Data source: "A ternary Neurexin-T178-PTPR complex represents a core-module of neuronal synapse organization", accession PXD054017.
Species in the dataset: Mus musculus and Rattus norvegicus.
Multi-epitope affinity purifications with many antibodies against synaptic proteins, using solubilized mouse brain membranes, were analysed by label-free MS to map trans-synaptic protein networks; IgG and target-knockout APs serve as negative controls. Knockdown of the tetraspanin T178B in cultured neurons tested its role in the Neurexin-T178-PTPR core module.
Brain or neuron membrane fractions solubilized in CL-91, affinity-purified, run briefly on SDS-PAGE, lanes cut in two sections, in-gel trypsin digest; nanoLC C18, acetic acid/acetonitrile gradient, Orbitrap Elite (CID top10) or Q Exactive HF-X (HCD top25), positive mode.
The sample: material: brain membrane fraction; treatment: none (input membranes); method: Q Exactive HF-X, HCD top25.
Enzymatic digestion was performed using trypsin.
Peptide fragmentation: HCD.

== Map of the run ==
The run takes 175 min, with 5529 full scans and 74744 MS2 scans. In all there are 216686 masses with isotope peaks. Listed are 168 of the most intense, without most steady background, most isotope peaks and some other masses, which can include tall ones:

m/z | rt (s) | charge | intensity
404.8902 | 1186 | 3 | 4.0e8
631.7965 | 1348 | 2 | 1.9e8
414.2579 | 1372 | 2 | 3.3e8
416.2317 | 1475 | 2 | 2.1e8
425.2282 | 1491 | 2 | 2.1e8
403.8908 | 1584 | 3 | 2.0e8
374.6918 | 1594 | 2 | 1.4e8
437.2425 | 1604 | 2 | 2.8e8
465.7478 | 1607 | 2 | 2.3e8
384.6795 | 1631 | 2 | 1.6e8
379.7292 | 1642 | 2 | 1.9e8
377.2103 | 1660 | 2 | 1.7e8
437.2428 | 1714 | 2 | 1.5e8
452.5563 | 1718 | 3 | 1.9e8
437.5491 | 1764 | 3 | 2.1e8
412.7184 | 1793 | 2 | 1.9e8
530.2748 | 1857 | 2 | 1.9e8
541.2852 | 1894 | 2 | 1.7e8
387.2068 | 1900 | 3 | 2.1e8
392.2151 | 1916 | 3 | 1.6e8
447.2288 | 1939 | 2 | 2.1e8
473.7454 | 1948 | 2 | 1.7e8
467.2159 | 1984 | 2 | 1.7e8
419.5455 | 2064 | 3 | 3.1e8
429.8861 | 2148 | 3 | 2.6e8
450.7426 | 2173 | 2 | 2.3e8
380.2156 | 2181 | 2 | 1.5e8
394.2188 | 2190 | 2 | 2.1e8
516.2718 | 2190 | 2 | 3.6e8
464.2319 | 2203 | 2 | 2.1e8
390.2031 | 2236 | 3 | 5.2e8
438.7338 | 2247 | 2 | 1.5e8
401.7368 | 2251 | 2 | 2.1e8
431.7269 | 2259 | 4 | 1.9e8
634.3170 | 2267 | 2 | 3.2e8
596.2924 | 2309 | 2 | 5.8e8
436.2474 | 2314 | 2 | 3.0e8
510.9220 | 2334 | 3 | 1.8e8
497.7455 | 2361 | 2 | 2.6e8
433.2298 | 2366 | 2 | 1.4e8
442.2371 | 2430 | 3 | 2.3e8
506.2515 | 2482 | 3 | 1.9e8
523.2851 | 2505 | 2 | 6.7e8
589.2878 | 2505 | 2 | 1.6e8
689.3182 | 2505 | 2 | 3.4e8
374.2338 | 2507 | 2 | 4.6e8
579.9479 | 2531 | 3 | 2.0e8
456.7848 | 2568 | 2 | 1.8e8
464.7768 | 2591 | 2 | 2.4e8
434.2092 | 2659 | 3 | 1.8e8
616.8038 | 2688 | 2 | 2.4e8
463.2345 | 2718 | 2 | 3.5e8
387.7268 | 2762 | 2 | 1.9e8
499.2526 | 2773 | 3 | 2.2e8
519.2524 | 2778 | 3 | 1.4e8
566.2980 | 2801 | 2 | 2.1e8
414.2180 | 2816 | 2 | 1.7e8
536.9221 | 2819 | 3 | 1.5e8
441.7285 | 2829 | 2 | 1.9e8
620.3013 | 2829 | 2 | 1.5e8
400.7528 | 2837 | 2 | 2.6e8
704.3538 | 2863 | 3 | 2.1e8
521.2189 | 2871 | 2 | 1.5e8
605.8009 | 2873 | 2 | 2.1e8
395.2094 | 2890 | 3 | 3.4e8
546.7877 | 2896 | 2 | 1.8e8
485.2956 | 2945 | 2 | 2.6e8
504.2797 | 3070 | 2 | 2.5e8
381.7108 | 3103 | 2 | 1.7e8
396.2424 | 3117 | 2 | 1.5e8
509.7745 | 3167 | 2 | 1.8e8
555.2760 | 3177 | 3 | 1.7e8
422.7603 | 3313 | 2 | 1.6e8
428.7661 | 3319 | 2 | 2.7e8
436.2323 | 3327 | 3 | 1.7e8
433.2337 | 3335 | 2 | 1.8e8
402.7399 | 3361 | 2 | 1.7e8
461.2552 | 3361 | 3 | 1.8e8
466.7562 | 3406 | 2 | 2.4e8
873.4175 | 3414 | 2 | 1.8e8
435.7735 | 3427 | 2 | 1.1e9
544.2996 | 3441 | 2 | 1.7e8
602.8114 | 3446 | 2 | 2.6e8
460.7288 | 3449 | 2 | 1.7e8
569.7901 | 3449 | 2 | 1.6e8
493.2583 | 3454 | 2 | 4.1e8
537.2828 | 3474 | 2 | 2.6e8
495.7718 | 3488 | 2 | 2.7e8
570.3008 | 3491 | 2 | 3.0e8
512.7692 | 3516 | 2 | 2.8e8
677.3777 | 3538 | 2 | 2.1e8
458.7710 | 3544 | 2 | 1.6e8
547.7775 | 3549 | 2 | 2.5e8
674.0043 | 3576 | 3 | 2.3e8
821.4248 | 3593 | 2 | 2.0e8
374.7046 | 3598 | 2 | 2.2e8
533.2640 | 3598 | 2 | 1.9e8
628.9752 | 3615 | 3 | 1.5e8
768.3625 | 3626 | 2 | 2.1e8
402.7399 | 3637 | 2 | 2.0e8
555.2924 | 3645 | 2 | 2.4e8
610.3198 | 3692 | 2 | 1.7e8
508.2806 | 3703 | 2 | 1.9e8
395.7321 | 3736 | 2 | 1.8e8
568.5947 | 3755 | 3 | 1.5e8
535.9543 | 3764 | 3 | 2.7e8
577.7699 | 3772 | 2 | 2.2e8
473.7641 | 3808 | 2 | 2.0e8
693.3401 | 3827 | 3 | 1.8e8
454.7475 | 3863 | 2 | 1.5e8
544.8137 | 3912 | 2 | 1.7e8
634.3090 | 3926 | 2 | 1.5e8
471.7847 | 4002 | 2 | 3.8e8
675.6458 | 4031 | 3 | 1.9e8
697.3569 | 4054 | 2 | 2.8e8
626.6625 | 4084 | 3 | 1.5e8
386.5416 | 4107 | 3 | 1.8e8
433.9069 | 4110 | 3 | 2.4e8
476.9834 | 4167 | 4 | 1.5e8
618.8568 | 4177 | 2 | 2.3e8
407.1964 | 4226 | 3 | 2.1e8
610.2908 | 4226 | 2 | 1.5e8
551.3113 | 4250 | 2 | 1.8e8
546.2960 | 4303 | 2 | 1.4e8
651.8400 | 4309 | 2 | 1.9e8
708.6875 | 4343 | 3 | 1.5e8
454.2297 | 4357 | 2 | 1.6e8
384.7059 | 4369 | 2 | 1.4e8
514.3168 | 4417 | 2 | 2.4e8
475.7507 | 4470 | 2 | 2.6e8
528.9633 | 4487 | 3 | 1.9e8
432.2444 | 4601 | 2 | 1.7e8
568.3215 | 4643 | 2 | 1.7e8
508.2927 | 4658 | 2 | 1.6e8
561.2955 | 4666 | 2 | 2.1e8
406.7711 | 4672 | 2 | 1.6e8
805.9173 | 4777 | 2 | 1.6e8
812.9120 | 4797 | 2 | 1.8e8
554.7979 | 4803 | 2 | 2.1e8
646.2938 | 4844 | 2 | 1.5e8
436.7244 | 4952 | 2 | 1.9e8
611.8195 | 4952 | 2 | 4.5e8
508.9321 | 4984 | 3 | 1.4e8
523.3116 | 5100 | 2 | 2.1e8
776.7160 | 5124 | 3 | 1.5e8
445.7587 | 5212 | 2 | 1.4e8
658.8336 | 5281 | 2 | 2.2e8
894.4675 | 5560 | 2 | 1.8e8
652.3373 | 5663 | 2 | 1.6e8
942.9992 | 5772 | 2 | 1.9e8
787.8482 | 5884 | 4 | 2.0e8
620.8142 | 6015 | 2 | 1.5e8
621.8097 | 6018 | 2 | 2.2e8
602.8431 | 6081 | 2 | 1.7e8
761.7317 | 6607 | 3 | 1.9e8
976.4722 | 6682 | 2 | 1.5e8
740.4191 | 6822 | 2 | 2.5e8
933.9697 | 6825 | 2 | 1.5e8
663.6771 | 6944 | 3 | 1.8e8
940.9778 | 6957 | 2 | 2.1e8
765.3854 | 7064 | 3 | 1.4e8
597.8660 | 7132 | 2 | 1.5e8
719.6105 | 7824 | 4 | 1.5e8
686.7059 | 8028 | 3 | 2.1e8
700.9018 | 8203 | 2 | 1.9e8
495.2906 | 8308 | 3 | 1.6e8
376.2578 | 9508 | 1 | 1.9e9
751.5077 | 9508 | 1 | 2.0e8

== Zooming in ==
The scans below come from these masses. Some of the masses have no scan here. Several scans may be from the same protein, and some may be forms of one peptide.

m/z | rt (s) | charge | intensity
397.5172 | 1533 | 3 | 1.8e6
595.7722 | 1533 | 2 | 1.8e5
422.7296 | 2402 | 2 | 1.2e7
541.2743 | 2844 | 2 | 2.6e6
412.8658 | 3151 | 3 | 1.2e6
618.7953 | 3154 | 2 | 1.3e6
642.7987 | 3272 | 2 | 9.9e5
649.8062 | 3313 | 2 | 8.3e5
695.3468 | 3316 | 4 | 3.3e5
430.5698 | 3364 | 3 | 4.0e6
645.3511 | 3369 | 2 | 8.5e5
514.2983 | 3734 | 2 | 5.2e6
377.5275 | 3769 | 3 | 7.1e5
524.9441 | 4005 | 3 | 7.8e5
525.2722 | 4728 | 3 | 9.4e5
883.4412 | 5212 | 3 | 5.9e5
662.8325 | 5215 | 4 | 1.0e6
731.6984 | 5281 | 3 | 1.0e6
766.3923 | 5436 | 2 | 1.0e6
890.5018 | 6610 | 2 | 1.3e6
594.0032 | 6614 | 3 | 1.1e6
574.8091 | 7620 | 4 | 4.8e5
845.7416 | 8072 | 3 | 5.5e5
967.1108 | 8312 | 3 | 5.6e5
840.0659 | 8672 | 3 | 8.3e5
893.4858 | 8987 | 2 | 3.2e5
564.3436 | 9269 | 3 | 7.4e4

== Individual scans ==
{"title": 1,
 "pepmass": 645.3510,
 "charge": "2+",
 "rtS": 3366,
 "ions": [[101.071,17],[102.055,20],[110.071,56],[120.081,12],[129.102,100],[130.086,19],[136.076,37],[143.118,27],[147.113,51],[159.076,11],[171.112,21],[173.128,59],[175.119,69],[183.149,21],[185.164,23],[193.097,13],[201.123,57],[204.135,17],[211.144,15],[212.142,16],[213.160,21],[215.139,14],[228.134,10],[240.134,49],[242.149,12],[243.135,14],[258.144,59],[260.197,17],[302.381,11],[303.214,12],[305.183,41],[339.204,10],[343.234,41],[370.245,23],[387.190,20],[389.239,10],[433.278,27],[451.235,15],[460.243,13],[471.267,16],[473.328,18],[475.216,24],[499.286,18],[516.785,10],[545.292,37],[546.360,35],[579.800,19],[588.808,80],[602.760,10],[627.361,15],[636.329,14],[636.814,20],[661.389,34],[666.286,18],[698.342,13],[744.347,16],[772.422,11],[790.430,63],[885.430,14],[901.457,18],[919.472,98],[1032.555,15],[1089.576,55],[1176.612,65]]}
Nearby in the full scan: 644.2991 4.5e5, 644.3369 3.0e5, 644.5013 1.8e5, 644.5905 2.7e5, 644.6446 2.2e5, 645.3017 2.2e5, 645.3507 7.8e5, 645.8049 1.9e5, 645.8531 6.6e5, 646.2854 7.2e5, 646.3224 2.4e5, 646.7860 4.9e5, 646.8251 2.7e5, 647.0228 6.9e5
Ions assigned: 147.113 = y1; 204.135 = y2; 305.183 = y3; 433.278 = y4; 546.360 = y5; 661.389 = y6; 790.430 = y7; 919.472 = y8; 460.243 = y8^2+; 1032.555 = y9; 516.785 = y9^2+; 1089.576 = y10; 545.292 = y10^2+; 1176.612 = y11; 588.808 = y11^2+; 201.123 = b2; 258.144 = b3; 744.347 = b7; 129.102 = y1-H2O; 130.086 = y1-NH3; 772.422 = y7-H2O; 901.457 = y8-H2O; 451.235 = y8-H2O^2+; 579.800 = y11-H2O^2+; 240.134 = b3-H2O; 173.128 = a2; 143.118 = int(GL-CO); 159.076 = int(TG); 171.112 = int(GL); 215.139 = int(LE-CO); 243.135 = int(LE); 343.234 = int(LKT); 387.190 = int(SGLE); 102.055 = imm(E)
Proposed peptides:
1. ISGLEEDLKTGK	99%

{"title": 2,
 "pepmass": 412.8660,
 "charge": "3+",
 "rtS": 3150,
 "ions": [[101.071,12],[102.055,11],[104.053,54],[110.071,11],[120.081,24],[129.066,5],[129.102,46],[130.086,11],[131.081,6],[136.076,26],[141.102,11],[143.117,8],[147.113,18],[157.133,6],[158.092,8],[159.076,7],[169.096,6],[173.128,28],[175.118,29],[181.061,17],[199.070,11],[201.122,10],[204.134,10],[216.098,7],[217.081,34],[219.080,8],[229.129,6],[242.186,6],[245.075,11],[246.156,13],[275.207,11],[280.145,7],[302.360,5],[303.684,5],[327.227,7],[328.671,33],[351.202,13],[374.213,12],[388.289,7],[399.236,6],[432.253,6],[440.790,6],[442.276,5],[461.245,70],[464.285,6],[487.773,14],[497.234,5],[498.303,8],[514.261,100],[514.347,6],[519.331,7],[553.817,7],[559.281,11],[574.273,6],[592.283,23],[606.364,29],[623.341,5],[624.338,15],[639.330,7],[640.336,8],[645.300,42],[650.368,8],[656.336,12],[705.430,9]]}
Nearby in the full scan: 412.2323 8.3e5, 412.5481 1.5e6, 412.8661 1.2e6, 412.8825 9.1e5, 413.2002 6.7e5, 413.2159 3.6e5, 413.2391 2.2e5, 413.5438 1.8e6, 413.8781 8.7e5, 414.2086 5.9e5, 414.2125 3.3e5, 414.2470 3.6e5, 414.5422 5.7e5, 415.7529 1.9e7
Ions assigned: 175.118 = y1; 246.156 = y2; 374.213 = y3; 461.245 = y4; 592.283 = y5; 399.236 = b3; 514.261 = b4; 645.300 = b5; 158.092 = y1-NH3; 229.129 = y2-NH3; 574.273 = y5-H2O; 497.234 = b4-NH3; 101.071 = imm(Q); 102.055 = imm(E); 104.053 = imm(M)
Proposed peptides:
1. RIEDMMSQAR	99%

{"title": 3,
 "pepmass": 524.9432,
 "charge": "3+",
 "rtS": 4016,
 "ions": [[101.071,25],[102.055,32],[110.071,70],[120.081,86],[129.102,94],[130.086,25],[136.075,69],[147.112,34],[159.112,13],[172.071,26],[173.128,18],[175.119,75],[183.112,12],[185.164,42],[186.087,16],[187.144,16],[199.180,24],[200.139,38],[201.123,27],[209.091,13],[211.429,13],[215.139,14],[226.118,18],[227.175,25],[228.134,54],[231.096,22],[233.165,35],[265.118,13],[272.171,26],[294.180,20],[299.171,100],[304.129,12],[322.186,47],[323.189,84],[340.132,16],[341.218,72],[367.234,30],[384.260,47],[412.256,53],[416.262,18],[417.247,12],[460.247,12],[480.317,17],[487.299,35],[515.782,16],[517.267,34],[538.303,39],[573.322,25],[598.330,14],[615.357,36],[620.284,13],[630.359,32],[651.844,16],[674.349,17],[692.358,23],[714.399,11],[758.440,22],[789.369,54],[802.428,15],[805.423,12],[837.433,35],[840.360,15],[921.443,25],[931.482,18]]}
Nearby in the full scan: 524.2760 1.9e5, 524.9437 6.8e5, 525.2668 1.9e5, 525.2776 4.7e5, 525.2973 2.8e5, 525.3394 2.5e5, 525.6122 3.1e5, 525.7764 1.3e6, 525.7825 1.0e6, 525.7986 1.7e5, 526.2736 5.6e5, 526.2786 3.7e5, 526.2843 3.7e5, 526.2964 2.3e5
Ions assigned: 147.112 = y1; 294.180 = y2; 538.303 = y4; 651.844 = y10^2+; 172.071 = b2; 129.102 = y1-H2O; 130.086 = y1-NH3; 101.071 = imm(Q); 102.055 = imm(E); 110.071 = imm(H); 120.081 = imm(F)
Proposed peptides:
1. NGVEEIKQHPFFK	99%

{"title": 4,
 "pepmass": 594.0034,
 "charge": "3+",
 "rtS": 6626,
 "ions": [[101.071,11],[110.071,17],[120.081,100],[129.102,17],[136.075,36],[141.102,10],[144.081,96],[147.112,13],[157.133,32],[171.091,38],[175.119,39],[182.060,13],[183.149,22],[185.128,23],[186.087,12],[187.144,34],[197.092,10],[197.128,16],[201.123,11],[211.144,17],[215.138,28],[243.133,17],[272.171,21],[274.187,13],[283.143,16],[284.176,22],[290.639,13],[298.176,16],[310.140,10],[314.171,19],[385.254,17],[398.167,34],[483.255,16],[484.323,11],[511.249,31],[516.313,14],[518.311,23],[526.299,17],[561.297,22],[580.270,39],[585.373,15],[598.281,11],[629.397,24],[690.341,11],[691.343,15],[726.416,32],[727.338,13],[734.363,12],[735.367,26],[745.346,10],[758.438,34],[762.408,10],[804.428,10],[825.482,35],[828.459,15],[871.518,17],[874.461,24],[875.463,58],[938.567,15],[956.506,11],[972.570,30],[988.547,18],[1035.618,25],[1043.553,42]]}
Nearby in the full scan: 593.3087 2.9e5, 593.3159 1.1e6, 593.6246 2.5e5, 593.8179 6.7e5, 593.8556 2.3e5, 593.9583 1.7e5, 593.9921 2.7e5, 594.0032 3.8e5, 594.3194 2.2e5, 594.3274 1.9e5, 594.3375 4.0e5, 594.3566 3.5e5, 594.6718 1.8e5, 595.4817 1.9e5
Ions assigned: 175.119 = y1; 272.171 = y2; 385.254 = y3; 484.323 = y4; 585.373 = y5; 828.459 = y7; 956.506 = y8; 185.128 = b2; 314.171 = b3; 526.299 = y9-H2O^2+; 157.133 = a2; 101.071 = imm(Q)
Proposed peptides:
1. ALELVGQLQDQTVLPR	99%
Likely interfering peptide: LTTLELLEVR (2+), giving 215.138 = b2; 274.187 = y2; 516.313 = y4; 629.397 = y5; 758.438 = y6; 871.518 = y7; 972.570 = y8

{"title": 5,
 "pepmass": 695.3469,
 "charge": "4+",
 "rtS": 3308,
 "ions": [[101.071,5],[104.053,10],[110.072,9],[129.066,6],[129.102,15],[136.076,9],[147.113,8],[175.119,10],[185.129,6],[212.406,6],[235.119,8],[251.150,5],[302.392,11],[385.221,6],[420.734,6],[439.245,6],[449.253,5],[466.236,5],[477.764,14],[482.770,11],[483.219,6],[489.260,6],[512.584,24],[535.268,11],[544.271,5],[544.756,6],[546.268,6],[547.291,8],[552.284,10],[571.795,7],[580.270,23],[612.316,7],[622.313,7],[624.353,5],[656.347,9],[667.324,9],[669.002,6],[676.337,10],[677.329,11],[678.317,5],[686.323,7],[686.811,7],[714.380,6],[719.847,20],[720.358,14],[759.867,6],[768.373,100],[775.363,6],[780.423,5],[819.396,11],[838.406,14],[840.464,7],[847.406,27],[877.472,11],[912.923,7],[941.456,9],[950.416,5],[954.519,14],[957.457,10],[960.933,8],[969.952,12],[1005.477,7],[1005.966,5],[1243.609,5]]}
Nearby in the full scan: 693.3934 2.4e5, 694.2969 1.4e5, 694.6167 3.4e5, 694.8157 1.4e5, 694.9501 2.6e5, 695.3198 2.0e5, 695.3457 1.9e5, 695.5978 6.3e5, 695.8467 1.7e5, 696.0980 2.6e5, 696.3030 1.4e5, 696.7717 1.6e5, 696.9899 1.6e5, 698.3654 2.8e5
Ions assigned: 175.119 = y1; 624.353 = y6; 780.423 = y7; 482.770 = y9^2+; 547.291 = y10^2+; 676.337 = y12^2+; 719.847 = y13^2+; 768.373 = y14^2+; 512.584 = y14^3+; 546.268 = y15^3+; 847.406 = y16^2+; 912.923 = y17^2+; 941.456 = y18^2+; 969.952 = y19^2+; 1005.477 = y20^2+; 656.347 = b5; 385.221 = b6^2+; 840.464 = b7; 420.734 = b7^2+; 449.253 = b8^2+; 954.519 = b9; 477.764 = b9^2+; 571.795 = b11^2+; 1243.609 = b12; 622.313 = b12^2+; 714.380 = b14^2+; 667.324 = y12-H2O^2+; 759.867 = y14-NH3^2+; 838.406 = y16-H2O^2+; 960.933 = y19-H2O^2+; 129.066 = int(AG); 185.129 = int(LA); 101.071 = imm(Q); 104.053 = imm(M); 110.072 = imm(H); 136.076 = imm(Y); 720.358 = y13^2+ isotope; 1005.966 = y20^2+ isotope
Proposed peptides:
1. KQHYVLAGGMGTPSEEEPSRPSPAPR	99%

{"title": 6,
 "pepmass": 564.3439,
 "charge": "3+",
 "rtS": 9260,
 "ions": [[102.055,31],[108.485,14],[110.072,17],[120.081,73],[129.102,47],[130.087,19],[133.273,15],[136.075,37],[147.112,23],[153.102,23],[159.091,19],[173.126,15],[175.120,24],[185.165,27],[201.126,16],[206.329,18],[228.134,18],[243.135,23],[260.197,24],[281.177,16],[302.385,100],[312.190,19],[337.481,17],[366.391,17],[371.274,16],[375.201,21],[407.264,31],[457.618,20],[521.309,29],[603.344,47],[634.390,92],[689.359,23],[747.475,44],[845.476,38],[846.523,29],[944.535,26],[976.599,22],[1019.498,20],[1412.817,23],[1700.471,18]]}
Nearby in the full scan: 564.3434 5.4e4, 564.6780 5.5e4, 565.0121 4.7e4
Ions assigned: 147.112 = y1; 260.197 = y2; 407.264 = y3; 521.309 = y4; 634.390 = y5; 747.475 = y6; 603.344 = b5; 845.476 = b7; 944.535 = b8; 129.102 = y1-H2O; 130.087 = y1-NH3; 228.134 = int(LN); 243.135 = int(LE); 312.190 = int(PTL); 375.201 = int(LNF); 102.055 = imm(E); 120.081 = imm(F); 136.075 = imm(Y)
Proposed peptides:
1. KYPTLLEVLLNFLK	99%

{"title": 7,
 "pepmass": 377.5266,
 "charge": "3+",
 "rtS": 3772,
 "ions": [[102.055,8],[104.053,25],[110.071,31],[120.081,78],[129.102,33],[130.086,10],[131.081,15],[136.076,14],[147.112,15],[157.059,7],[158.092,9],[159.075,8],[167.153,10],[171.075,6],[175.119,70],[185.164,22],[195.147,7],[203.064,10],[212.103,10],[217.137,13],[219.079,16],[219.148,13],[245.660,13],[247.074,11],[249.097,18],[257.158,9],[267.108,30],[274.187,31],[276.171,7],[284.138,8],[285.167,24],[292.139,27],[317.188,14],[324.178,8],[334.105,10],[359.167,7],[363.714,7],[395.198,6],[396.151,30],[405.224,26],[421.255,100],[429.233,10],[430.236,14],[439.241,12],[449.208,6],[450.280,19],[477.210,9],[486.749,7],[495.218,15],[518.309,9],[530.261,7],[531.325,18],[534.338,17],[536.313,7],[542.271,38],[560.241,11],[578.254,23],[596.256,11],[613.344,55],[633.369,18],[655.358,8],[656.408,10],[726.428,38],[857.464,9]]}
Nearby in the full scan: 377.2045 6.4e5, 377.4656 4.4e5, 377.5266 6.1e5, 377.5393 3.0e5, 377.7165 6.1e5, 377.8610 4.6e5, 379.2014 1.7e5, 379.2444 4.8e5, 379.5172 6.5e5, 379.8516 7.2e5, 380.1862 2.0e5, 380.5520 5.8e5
Ions assigned: 175.119 = y1; 450.280 = y3; 613.344 = y4; 726.428 = y5; 363.714 = y5^2+; 857.464 = y6; 429.233 = y6^2+; 486.749 = y7^2+; 530.261 = y8^2+; 159.075 = b2; 158.092 = y1-NH3; 217.137 = y3-NH3^2+; 131.081 = a2; 334.105 = int(SDM); 104.053 = imm(M); 120.081 = imm(F); 136.076 = imm(Y)
Proposed peptides:
1. ASDMLYFKR	99%

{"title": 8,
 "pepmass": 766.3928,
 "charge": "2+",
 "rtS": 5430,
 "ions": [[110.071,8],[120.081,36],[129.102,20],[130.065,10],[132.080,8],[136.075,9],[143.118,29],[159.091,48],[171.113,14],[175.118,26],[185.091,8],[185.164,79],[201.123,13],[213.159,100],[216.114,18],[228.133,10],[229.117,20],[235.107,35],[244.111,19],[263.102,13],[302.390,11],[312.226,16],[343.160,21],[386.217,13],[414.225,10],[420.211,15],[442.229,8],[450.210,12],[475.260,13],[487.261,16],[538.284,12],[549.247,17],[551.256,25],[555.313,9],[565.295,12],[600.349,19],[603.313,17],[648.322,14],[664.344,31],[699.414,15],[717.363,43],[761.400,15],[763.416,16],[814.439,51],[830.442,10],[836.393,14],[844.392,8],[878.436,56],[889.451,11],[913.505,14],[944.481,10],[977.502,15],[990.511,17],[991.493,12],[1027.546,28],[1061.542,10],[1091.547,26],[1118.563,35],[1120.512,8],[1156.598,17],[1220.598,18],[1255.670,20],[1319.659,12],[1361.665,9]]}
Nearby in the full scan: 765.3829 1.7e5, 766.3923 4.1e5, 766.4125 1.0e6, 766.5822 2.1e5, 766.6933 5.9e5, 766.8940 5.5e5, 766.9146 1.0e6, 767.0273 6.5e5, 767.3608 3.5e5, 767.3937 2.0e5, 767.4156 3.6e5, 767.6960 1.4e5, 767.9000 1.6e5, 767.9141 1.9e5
Ions assigned: 420.211 = y4; 549.247 = y5; 648.322 = y6; 761.400 = y7; 889.451 = y8; 990.511 = y9; 1061.542 = y10; 1118.563 = y11; 1361.665 = y13; 171.113 = b2; 228.133 = b3; 129.102 = y1-H2O; 143.118 = a2; 159.091 = imm(W)
Proposed peptides:
1. AVGWGATQLVESADK	99%
Likely interfering peptide: LVVENVDVLTQM[Oxidation]R (2+), giving 175.118 = y1; 213.159 = b2; 312.226 = b3; 450.210 = y3; 551.256 = y4; 555.313 = b5; 664.344 = y5; 763.416 = y6; 878.436 = y7; 977.502 = y8; 1091.547 = y9; 1220.598 = y10; 1319.659 = y11

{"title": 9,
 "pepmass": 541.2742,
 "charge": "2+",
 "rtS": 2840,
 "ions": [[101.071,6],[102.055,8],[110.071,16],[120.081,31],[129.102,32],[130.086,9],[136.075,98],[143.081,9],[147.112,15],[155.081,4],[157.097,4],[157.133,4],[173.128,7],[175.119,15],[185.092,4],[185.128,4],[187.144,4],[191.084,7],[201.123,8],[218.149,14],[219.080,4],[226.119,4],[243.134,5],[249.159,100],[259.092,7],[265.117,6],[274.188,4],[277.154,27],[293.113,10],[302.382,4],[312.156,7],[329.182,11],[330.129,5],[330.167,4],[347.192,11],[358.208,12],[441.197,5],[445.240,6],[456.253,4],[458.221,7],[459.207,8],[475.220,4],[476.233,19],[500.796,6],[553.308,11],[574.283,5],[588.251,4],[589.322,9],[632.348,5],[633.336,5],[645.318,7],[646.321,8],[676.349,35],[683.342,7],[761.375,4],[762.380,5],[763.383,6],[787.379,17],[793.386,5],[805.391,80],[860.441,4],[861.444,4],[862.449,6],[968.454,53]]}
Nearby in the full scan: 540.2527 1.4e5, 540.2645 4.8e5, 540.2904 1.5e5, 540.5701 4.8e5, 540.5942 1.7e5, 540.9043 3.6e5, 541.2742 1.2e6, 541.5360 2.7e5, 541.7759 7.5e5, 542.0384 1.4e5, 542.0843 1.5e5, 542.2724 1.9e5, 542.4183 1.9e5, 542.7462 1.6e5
Ions assigned: 147.112 = y1; 218.149 = y2; 347.192 = y3; 476.233 = y4; 589.322 = y5; 676.349 = y6; 805.391 = y7; 968.454 = y8; 277.154 = b2; 129.102 = y1-H2O; 130.086 = y1-NH3; 201.123 = y2-NH3; 329.182 = y3-H2O; 330.167 = y3-NH3; 458.221 = y4-H2O; 459.207 = y4-NH3; 787.379 = y7-H2O; 475.220 = b4-H2O; 249.159 = a2; 243.134 = int(IE); 259.092 = int(EE); 265.117 = int(YE-CO); 293.113 = int(YE); 330.129 = int(EEA); 102.055 = imm(E); 136.075 = imm(Y)
Proposed peptides:
1. IYESIEEAK	99%

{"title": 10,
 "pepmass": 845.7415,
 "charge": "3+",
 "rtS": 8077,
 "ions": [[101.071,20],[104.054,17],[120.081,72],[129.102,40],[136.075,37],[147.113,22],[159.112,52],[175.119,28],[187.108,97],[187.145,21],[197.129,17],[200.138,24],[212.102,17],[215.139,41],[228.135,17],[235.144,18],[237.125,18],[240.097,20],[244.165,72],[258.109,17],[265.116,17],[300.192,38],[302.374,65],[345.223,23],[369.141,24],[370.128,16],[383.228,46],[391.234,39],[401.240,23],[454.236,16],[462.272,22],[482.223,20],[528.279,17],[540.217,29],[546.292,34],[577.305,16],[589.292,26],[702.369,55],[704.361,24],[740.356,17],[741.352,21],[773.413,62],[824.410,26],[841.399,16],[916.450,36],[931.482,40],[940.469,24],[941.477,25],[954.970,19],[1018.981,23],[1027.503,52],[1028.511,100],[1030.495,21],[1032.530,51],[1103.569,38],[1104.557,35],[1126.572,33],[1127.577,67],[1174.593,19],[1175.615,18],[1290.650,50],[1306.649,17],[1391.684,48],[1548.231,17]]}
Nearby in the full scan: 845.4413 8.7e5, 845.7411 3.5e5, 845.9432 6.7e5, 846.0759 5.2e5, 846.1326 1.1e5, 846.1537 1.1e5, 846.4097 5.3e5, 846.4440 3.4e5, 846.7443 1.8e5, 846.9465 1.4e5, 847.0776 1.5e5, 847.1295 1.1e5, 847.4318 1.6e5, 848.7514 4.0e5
Ions assigned: 175.119 = y1; 345.223 = y3; 589.292 = y5; 702.369 = y6; 773.413 = y7; 931.482 = y9; 1032.530 = y10; 1103.569 = y11; 1174.593 = y12; 258.109 = b2; 240.097 = b2-H2O; 369.141 = b3-H2O; 370.128 = b3-NH3; 482.223 = b4-H2O; 101.071 = a1; 104.054 = imm(M); 1104.557 = y11 isotope; 1175.615 = y12 isotope
Proposed peptides:
1. QEELGAMVDKEMAATSAAIEDAVR	90%

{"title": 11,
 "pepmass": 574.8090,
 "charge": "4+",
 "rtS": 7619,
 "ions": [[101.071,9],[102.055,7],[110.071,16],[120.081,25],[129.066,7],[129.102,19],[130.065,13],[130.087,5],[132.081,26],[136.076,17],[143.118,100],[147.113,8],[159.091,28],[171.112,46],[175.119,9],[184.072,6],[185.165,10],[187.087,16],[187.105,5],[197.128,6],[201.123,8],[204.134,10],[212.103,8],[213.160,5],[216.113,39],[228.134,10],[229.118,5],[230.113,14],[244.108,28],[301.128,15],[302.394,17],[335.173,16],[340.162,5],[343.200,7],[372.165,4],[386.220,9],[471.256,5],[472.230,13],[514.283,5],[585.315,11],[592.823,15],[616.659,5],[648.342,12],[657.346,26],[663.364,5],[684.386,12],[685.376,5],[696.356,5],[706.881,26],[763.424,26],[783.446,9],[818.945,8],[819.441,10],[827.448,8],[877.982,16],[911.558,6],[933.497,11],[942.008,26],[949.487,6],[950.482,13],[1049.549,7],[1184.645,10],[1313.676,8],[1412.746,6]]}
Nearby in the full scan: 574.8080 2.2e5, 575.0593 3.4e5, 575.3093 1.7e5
Relative to scan 8, the neutral mass is about 764.44 Da heavier. The peaks in common include scan 8's b2 and b3. Moved by the same mass: scan 8's y4 to 1184.645 (y11 here), y5 to 1313.676 (y12 here), y6 to 1412.746 (y13 here).
Ions assigned: 147.113 = y1; 204.134 = y2; 335.173 = y3; 472.230 = y4; 585.315 = y5; 684.386 = y6; 783.446 = y7; 911.558 = y8; 1184.645 = y11; 592.823 = y11^2+; 1313.676 = y12; 657.346 = y12^2+; 1412.746 = y13; 706.881 = y13^2+; 763.424 = y14^2+; 827.448 = y15^2+; 877.982 = y16^2+; 942.008 = y18^2+; 171.112 = b2; 228.134 = b3; 129.102 = y1-H2O; 130.087 = y1-NH3; 187.105 = y2-NH3; 648.342 = y12-H2O^2+; 818.945 = y15-NH3^2+; 933.497 = y18-NH3^2+; 143.118 = a2; 129.066 = int(GA); 185.165 = int(LV-CO); 201.123 = int(VE-CO); 212.103 = int(TQ-H2O); 213.160 = int(LV); 216.113 = int(GW-CO); 229.118 = int(VE); 230.113 = int(TQ); 244.108 = int(GW); 301.128 = int(GWG); 343.200 = int(TQL); 372.165 = int(GWGA); 101.071 = imm(Q); 102.055 = imm(E); 110.071 = imm(H); 159.091 = imm(W); 819.441 = y15-NH3^2+ isotope
Proposed peptides:
1. AVGWGATQLVESADKVVLHMGK	99%

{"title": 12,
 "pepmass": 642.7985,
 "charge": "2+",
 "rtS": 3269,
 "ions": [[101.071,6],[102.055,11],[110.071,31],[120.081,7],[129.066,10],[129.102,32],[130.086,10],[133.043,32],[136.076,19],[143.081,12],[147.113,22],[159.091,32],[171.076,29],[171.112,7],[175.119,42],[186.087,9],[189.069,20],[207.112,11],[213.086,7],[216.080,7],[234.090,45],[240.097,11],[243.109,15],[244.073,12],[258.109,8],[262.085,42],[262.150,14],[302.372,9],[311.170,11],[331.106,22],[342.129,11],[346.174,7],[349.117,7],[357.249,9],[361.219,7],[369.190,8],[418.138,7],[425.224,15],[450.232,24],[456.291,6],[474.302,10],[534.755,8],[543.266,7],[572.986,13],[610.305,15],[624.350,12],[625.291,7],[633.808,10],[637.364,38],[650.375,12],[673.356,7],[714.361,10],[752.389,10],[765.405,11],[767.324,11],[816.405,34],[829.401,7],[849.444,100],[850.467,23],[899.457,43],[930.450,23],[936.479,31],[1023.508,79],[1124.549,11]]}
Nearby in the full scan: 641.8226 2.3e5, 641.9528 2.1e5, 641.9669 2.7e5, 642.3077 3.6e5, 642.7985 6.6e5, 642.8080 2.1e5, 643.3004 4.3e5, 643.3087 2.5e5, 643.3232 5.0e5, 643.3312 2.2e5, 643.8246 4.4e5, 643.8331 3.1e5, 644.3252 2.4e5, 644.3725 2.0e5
Ions assigned: 175.119 = y1; 262.150 = y2; 361.219 = y3; 474.302 = y4; 637.364 = y5; 752.389 = y6; 849.444 = y7; 425.224 = y7^2+; 936.479 = y8; 1023.508 = y9; 1124.549 = y10; 262.085 = b2; 349.117 = b3; 456.291 = y4-H2O; 244.073 = b2-H2O; 331.106 = b3-H2O; 418.138 = b4-H2O; 133.043 = a1; 234.090 = a2; 213.086 = int(PD); 136.076 = imm(Y)
Proposed peptides:
1. C[Carbamidomethyl]TSSPDYLVSR	99%

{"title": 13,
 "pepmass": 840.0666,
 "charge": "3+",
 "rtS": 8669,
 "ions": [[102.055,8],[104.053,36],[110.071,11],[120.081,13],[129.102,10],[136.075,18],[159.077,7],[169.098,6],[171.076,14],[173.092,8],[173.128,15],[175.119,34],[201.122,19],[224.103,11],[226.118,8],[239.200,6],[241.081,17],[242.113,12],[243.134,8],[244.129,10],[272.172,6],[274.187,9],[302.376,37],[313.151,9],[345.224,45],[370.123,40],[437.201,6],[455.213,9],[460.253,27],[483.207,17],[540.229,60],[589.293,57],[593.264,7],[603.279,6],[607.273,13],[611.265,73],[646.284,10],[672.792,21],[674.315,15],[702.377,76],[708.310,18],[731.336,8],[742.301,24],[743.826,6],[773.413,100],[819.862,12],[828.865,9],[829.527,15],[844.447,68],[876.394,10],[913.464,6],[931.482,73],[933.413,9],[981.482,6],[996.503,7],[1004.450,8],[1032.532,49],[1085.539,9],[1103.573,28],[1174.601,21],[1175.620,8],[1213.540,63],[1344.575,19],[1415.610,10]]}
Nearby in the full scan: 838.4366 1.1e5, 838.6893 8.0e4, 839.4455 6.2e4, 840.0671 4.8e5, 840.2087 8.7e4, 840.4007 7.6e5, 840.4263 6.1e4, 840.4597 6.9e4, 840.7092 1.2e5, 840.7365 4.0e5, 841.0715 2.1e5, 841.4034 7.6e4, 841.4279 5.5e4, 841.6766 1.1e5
Compared with scan 10, the neutral mass is about 17.02 Da lighter. Recurring here: scan 10's y3, y5, y6, y7, y9, y10, y11 and y12. Shifted by that mass: that scan's b2 to 241.081.
Ions assigned: 175.119 = y1; 274.187 = y2; 345.224 = y3; 460.253 = y4; 589.293 = y5; 702.377 = y6; 773.413 = y7; 844.447 = y8; 931.482 = y9; 1032.532 = y10; 1103.573 = y11; 1174.601 = y12; 241.081 = b2; 370.123 = b3; 483.207 = b4; 540.229 = b5; 611.265 = b6; 742.301 = b7; 1213.540 = b11; 607.273 = b11^2+; 1344.575 = b12; 672.792 = b12^2+; 1415.610 = b13; 708.310 = b13^2+; 743.826 = b14^2+; 913.464 = y9-H2O; 828.865 = b16-H2O^2+; 455.213 = a4; 159.077 = int(SA); 173.092 = int(AT); 243.134 = int(EL); 244.129 = int(DK); 102.055 = imm(E); 104.053 = imm(M); 1175.620 = y12 isotope
Proposed peptides:
1. [Gln->pyro-Glu]-QEELGAMVDKEMAATSAAIEDAVR	99%

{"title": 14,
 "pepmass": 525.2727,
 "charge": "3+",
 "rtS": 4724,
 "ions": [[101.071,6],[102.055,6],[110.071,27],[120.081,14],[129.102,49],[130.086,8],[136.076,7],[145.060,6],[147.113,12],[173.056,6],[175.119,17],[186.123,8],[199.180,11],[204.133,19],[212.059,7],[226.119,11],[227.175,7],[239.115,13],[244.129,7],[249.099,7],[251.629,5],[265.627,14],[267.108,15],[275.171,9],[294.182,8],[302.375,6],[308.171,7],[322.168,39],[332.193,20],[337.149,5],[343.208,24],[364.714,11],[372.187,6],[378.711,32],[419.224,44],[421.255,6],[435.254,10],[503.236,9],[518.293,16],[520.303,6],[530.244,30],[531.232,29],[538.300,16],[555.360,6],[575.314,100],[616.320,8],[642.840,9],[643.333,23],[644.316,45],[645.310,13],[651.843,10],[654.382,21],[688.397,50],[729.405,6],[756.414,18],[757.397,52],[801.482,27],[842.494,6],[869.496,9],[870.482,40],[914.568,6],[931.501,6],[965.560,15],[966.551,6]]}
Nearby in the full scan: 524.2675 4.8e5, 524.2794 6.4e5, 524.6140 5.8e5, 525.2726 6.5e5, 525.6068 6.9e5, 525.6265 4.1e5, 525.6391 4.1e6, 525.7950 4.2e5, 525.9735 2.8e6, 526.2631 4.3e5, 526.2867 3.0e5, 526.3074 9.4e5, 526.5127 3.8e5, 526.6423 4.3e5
Against scan 3, the neutral mass is about 0.99 Da heavier. Shared peaks include that scan's y1, y2, y4 and y10^2+. Moved by the same mass: scan 3's b2 to 173.056.
Ions assigned: 147.113 = y1; 294.182 = y2; 538.300 = y4; 931.501 = y7; 651.843 = y10^2+; 173.056 = b2; 129.102 = y1-H2O; 130.086 = y1-NH3; 642.840 = y10-H2O^2+; 643.333 = y10-NH3^2+; 145.060 = a2; 244.129 = a3; 101.071 = imm(Q); 102.055 = imm(E); 110.071 = imm(H); 120.081 = imm(F)
Proposed peptides:
1. N[Deamidated]GVEEIKQHPFFK	90%

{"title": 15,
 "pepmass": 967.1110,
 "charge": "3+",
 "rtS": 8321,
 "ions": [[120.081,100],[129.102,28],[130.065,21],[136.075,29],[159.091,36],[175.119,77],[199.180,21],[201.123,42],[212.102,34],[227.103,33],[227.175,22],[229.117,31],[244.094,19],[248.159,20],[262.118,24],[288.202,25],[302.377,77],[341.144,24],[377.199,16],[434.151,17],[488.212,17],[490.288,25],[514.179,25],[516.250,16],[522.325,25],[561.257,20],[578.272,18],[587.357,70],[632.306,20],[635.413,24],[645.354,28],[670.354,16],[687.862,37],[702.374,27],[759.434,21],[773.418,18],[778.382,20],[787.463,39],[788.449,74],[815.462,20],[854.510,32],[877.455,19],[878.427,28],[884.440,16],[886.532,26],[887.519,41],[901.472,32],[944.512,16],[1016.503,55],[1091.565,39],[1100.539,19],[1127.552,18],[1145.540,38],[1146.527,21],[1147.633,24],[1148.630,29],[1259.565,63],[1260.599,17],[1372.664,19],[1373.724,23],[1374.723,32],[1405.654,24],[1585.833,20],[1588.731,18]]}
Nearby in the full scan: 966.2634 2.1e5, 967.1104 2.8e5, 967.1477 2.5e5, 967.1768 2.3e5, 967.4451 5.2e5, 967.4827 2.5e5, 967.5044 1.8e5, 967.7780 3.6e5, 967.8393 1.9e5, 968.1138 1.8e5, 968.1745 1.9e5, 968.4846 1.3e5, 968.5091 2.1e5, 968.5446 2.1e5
Ions assigned: 175.119 = y1; 288.202 = y2; 645.354 = y5; 773.418 = y6; 901.472 = y7; 1016.503 = y8; 1145.540 = y9; 1259.565 = y10; 1372.664 = y11; 1588.731 = y13; 229.117 = b2; 561.257 = b5; 632.306 = b6; 878.427 = b8; 884.440 = y7-NH3; 1127.552 = y9-H2O; 201.123 = a2; 434.151 = int(SC[Carbamidomethyl]W); 516.250 = int(WSEL); 120.081 = imm(F); 159.091 = imm(W); 1146.527 = y9 isotope
Proposed peptides:
1. DLFNAAFVSC[Carbamidomethyl]WSELNEDQQDELIR	99%

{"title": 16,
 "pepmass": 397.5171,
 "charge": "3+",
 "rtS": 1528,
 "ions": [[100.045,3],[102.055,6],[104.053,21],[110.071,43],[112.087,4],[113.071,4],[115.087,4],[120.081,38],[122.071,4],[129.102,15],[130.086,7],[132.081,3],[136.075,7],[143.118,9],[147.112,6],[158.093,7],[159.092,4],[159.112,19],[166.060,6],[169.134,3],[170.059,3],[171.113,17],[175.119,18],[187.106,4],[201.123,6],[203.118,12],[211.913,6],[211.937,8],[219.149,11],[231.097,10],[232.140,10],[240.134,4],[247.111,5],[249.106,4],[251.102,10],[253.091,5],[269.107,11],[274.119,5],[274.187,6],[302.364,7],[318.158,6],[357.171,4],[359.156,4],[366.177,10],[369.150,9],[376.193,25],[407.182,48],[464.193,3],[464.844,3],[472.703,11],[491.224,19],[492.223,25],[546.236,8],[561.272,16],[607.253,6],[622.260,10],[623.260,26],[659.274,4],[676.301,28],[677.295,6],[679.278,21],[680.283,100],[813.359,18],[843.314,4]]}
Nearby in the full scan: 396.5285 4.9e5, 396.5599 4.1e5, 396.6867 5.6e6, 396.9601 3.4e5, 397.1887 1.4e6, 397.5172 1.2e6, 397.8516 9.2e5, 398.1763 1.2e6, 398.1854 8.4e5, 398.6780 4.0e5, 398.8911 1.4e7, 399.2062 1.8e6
Ions assigned: 175.119 = y1; 232.140 = y2; 561.272 = y5; 676.301 = y6; 813.359 = y7; 407.182 = y7^2+; 472.703 = y8^2+; 546.236 = y9^2+; 158.093 = y1-NH3; 659.274 = y6-NH3; 464.193 = y8-NH3^2+; 219.149 = a2; 104.053 = imm(M); 110.071 = imm(H); 112.087 = imm(R-NH3); 120.081 = imm(F); 677.295 = y6 isotope
Proposed peptides:
1. VFMHDNSQGR	95%

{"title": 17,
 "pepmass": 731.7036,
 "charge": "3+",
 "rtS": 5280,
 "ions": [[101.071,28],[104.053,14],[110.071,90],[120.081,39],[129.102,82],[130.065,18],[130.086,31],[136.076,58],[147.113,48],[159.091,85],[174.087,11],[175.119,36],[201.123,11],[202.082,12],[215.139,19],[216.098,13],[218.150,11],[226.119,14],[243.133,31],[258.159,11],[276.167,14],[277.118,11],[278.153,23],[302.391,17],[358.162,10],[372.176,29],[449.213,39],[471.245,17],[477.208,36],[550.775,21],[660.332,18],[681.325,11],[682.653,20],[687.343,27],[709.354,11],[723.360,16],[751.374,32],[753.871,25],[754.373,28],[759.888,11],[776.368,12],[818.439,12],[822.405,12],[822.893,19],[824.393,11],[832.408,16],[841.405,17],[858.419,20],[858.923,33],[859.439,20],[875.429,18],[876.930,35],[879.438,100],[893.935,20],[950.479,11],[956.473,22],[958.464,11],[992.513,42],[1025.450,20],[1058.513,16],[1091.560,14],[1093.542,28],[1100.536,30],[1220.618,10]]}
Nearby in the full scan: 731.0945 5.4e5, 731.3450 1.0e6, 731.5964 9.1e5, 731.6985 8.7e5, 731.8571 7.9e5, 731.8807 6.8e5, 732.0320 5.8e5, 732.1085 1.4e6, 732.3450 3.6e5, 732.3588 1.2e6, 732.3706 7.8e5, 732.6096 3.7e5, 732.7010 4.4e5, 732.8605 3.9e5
Ions assigned: 147.113 = y1; 278.153 = y2; 776.368 = y6; 875.429 = y7; 1100.536 = y9; 550.775 = y9^2+; 753.871 = y13^2+; 858.923 = y15^2+; 477.208 = b4; 687.343 = b6; 956.473 = b9; 1093.542 = b10; 709.354 = b13^2+; 759.888 = b14^2+; 841.405 = b15^2+; 876.930 = b16^2+; 958.464 = b17^2+; 129.102 = y1-H2O; 130.086 = y1-NH3; 858.419 = y7-NH3; 751.374 = b14-NH3^2+; 832.408 = b15-H2O^2+; 449.213 = a4; 201.123 = int(VT); 226.119 = int(PQ); 660.332 = int(PQVTYA); 101.071 = imm(Q); 104.053 = imm(M); 110.071 = imm(H); 136.076 = imm(Y); 754.373 = y13^2+ isotope; 859.439 = y15^2+ isotope
Proposed peptides:
1. [Gln->pyro-Glu]-QLDHPLPTAHPQVTYAYMK	90%

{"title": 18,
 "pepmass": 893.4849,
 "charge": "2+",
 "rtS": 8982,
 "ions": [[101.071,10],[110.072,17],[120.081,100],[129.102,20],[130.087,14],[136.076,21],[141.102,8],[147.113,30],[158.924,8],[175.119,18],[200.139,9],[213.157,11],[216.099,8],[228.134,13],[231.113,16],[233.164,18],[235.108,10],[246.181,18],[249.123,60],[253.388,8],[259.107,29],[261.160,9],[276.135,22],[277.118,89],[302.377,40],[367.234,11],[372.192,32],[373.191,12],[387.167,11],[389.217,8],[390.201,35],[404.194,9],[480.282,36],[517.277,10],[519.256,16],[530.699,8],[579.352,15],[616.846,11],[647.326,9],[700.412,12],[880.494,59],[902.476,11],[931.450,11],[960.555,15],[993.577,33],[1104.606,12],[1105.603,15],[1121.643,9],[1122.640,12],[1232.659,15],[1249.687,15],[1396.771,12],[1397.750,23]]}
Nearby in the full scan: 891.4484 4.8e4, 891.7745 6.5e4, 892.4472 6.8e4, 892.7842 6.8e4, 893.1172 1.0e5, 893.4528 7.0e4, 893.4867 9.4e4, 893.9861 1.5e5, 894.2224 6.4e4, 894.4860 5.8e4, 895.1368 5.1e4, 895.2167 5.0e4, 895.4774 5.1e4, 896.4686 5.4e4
Ions assigned: 147.113 = y1; 246.181 = y2; 480.282 = y4; 579.352 = y5; 880.494 = y8; 993.577 = y9; 1121.643 = y10; 1249.687 = y11; 1396.771 = y12; 277.118 = b2; 390.201 = b3; 129.102 = y1-H2O; 130.087 = y1-NH3; 1104.606 = y10-NH3; 1232.659 = y11-NH3; 259.107 = b2-H2O; 372.192 = b3-H2O; 519.256 = b4-H2O; 647.326 = b5-H2O; 249.123 = a2; 213.157 = int(LV); 233.164 = int(FL-CO); 235.108 = int(SF); 261.160 = int(FL); 276.135 = int(FQ); 389.217 = int(LFQ); 404.194 = int(FQQ); 517.277 = int(LFQQ); 101.071 = imm(Q); 120.081 = imm(F); 373.191 = b3-H2O isotope; 1105.603 = y10-NH3 isotope; 1122.640 = y10 isotope
Proposed peptides:
1. EFLFQQLGMLVSFVK	99%

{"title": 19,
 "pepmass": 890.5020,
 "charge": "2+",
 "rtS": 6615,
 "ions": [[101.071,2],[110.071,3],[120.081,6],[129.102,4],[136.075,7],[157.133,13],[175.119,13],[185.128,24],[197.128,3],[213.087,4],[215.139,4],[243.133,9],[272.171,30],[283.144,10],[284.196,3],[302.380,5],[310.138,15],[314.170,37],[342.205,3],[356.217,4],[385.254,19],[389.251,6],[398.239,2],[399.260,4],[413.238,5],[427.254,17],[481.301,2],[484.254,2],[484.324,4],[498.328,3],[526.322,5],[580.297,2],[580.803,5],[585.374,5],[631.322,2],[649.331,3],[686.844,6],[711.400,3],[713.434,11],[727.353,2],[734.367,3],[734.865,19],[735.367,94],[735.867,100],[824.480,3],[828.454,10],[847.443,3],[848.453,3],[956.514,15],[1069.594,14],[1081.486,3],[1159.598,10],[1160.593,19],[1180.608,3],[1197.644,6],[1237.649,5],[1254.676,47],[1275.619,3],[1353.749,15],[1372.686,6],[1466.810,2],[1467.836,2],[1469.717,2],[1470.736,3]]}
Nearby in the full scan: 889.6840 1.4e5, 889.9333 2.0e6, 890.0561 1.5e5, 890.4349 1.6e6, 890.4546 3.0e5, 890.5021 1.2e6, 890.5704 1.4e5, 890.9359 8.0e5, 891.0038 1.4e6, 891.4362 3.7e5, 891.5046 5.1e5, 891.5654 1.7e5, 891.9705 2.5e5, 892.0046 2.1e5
The same neutral mass as scan 4, at another charge and at about the same time. Recurring here: scan 4's b3, y1, y2, y3, y4, y5, y7 and y8.
Ions assigned: 175.119 = y1; 272.171 = y2; 385.254 = y3; 484.324 = y4; 585.374 = y5; 713.434 = y6; 828.454 = y7; 956.514 = y8; 1069.594 = y9; 1197.644 = y10; 1254.676 = y11; 1353.749 = y12; 185.128 = b2; 314.170 = b3; 427.254 = b4; 526.322 = b5; 711.400 = b7; 824.480 = b8; 1237.649 = y11-NH3; 157.133 = a2; 399.260 = a4; 498.328 = a5; 215.139 = int(LE-CO); 243.133 = int(LE); 342.205 = int(ELV); 356.217 = int(LEL); 398.239 = int(LVGQ); 101.071 = imm(Q)
Proposed peptides:
1. ALELVGQLQDQTVLPR	99%
Likely interfering peptide: FYPPDPSQLTEDITR (2+), giving 389.251 = y3; 734.367 = y6; 847.443 = y7; 1159.598 = y10

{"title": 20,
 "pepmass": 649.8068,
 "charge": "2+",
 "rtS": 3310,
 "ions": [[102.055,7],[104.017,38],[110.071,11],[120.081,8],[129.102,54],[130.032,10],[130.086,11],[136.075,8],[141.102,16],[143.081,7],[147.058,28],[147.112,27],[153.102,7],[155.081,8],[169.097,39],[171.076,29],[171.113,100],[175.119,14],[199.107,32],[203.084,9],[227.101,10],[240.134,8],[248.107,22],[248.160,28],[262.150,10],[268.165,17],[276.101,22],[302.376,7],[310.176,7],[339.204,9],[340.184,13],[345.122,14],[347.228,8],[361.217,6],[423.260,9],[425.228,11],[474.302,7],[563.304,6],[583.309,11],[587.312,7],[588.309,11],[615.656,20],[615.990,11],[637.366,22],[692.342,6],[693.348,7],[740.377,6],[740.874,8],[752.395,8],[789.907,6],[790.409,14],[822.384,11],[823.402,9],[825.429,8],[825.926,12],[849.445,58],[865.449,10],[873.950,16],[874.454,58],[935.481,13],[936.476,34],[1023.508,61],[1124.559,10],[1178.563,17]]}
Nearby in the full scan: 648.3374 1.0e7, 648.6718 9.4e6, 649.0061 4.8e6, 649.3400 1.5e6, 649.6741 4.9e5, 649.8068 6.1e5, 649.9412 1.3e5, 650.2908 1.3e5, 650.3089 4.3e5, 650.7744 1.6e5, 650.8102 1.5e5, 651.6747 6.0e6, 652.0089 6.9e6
Relative to scan 12, the neutral mass is about 14.02 Da heavier. Recurring here: scan 12's y4, y5, y6, y7, y7^2+, y8, y9 and y10. Shifted by that mass: that scan's b2 to 276.101.
Ions assigned: 175.119 = y1; 262.150 = y2; 361.217 = y3; 474.302 = y4; 637.366 = y5; 752.395 = y6; 849.445 = y7; 425.228 = y7^2+; 936.476 = y8; 1023.508 = y9; 1124.559 = y10; 276.101 = b2; 345.122 = b3-H2O; 147.058 = a1; 248.107 = a2; 588.309 = int(PDYLV); 136.075 = imm(Y)
Proposed peptides:
1. C[Propionamide]TSSPDYLVSR	90%

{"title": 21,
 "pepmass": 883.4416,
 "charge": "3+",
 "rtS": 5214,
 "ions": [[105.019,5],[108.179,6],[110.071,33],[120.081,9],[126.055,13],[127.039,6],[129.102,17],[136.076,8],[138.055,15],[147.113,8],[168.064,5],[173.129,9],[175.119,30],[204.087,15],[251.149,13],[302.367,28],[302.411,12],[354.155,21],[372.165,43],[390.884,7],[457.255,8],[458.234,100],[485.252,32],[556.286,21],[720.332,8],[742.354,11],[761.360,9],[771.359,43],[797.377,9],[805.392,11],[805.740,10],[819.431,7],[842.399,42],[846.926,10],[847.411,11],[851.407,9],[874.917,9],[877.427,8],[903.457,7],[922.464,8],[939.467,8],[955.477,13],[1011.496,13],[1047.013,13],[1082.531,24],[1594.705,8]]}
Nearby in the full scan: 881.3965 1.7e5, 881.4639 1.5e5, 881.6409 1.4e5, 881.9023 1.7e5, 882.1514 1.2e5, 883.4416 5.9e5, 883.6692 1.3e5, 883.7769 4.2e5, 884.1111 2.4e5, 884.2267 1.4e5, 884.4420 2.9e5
Ions assigned: 175.119 = y1; 458.234 = y4; 771.359 = y7; 842.399 = y8; 955.477 = y9; 797.377 = y16^2+; 846.926 = y17^2+; 903.457 = y18^2+; 1011.496 = y20^2+; 1047.013 = y21^2+; 1082.531 = y22^2+; 372.165 = b3; 485.252 = b4; 556.286 = b5; 742.354 = b7; 847.411 = b17^2+; 939.467 = b19^2+; 354.155 = b3-H2O; 457.255 = a4; 877.427 = p-H2O^3+; 251.149 = int(HL); 110.071 = imm(H); 120.081 = imm(F)
Proposed peptides:
1. FSHLAADTIVNGAATSHLAPTDPADR	99%

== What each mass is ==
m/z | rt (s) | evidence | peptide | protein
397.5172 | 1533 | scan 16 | VFMHDNSQGR | Mtor
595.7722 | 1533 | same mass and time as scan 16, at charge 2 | VFMHDNSQGR | Mtor
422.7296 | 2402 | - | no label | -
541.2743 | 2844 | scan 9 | IYESIEEAK | Rock2
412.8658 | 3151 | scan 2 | RIEDMMSQAR | Hip1r
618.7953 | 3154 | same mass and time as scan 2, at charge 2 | RIEDMMSQAR | Hip1r
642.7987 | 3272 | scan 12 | C[Carbamidomethyl]TSSPDYLVSR | Hip1r
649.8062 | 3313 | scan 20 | C[Propionamide]TSSPDYLVSR | Hip1r
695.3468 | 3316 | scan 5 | KQHYVLAGGMGTPSEEEPSRPSPAPR | Hip1r
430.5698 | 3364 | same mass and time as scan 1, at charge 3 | ISGLEEDLKTGK | Rock2
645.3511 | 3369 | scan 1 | ISGLEEDLKTGK | Rock2
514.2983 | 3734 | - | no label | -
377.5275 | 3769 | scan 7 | ASDMLYFKR | Hip1r
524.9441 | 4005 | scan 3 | NGVEEIKQHPFFK | Rock2
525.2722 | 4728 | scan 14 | N[Deamidated]GVEEIKQHPFFK | Rock2
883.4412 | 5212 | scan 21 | FSHLAADTIVNGAATSHLAPTDPADR | Hip1r
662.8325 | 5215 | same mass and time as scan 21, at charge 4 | FSHLAADTIVNGAATSHLAPTDPADR | Hip1r
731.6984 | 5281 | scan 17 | [Gln->pyro-Glu]-QLDHPLPTAHPQVTYAYMK | Mtor
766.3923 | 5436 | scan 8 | AVGWGATQLVESADK | Hip1r
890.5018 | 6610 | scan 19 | ALELVGQLQDQTVLPR | Hip1r
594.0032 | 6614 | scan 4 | ALELVGQLQDQTVLPR | Hip1r
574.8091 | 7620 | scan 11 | AVGWGATQLVESADKVVLHMGK | Hip1r
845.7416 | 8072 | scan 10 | QEELGAMVDKEMAATSAAIEDAVR | Hip1r
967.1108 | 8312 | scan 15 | DLFNAAFVSC[Carbamidomethyl]WSELNEDQQDELIR | Mtor
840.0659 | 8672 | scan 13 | [Gln->pyro-Glu]-QEELGAMVDKEMAATSAAIEDAVR | Hip1r
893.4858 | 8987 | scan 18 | EFLFQQLGMLVSFVK | Mtor
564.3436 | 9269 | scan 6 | KYPTLLEVLLNFLK | Mtor

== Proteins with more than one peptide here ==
- Scans 1, 3, 9 and 14: 3 peptides of Rho-associated protein kinase 2 (Rock2, P70336). These scans cover residues 343-355, 648-659 and 721-729 of its 1388 residues.
- Scans 2, 4, 5, 7, 8, 10, 11, 12, 13, 19, 20 and 21: 9 peptides of Huntingtin-interacting protein 1-related protein (Hip1r, Q9JKY5). These scans cover residues 267-275, 650-660, 695-720, 732-747, 776-809, 878-899 and 1006-1031 of its 1068 residues.
- Scans 6, 15, 16, 17 and 18: 5 peptides of Serine/threonine-protein kinase mTOR (Mtor, Q9JLN9). These scans cover residues 860-873, 1010-1024, 1081-1090, 1316-1339 and 1684-1702 of its 2549 residues.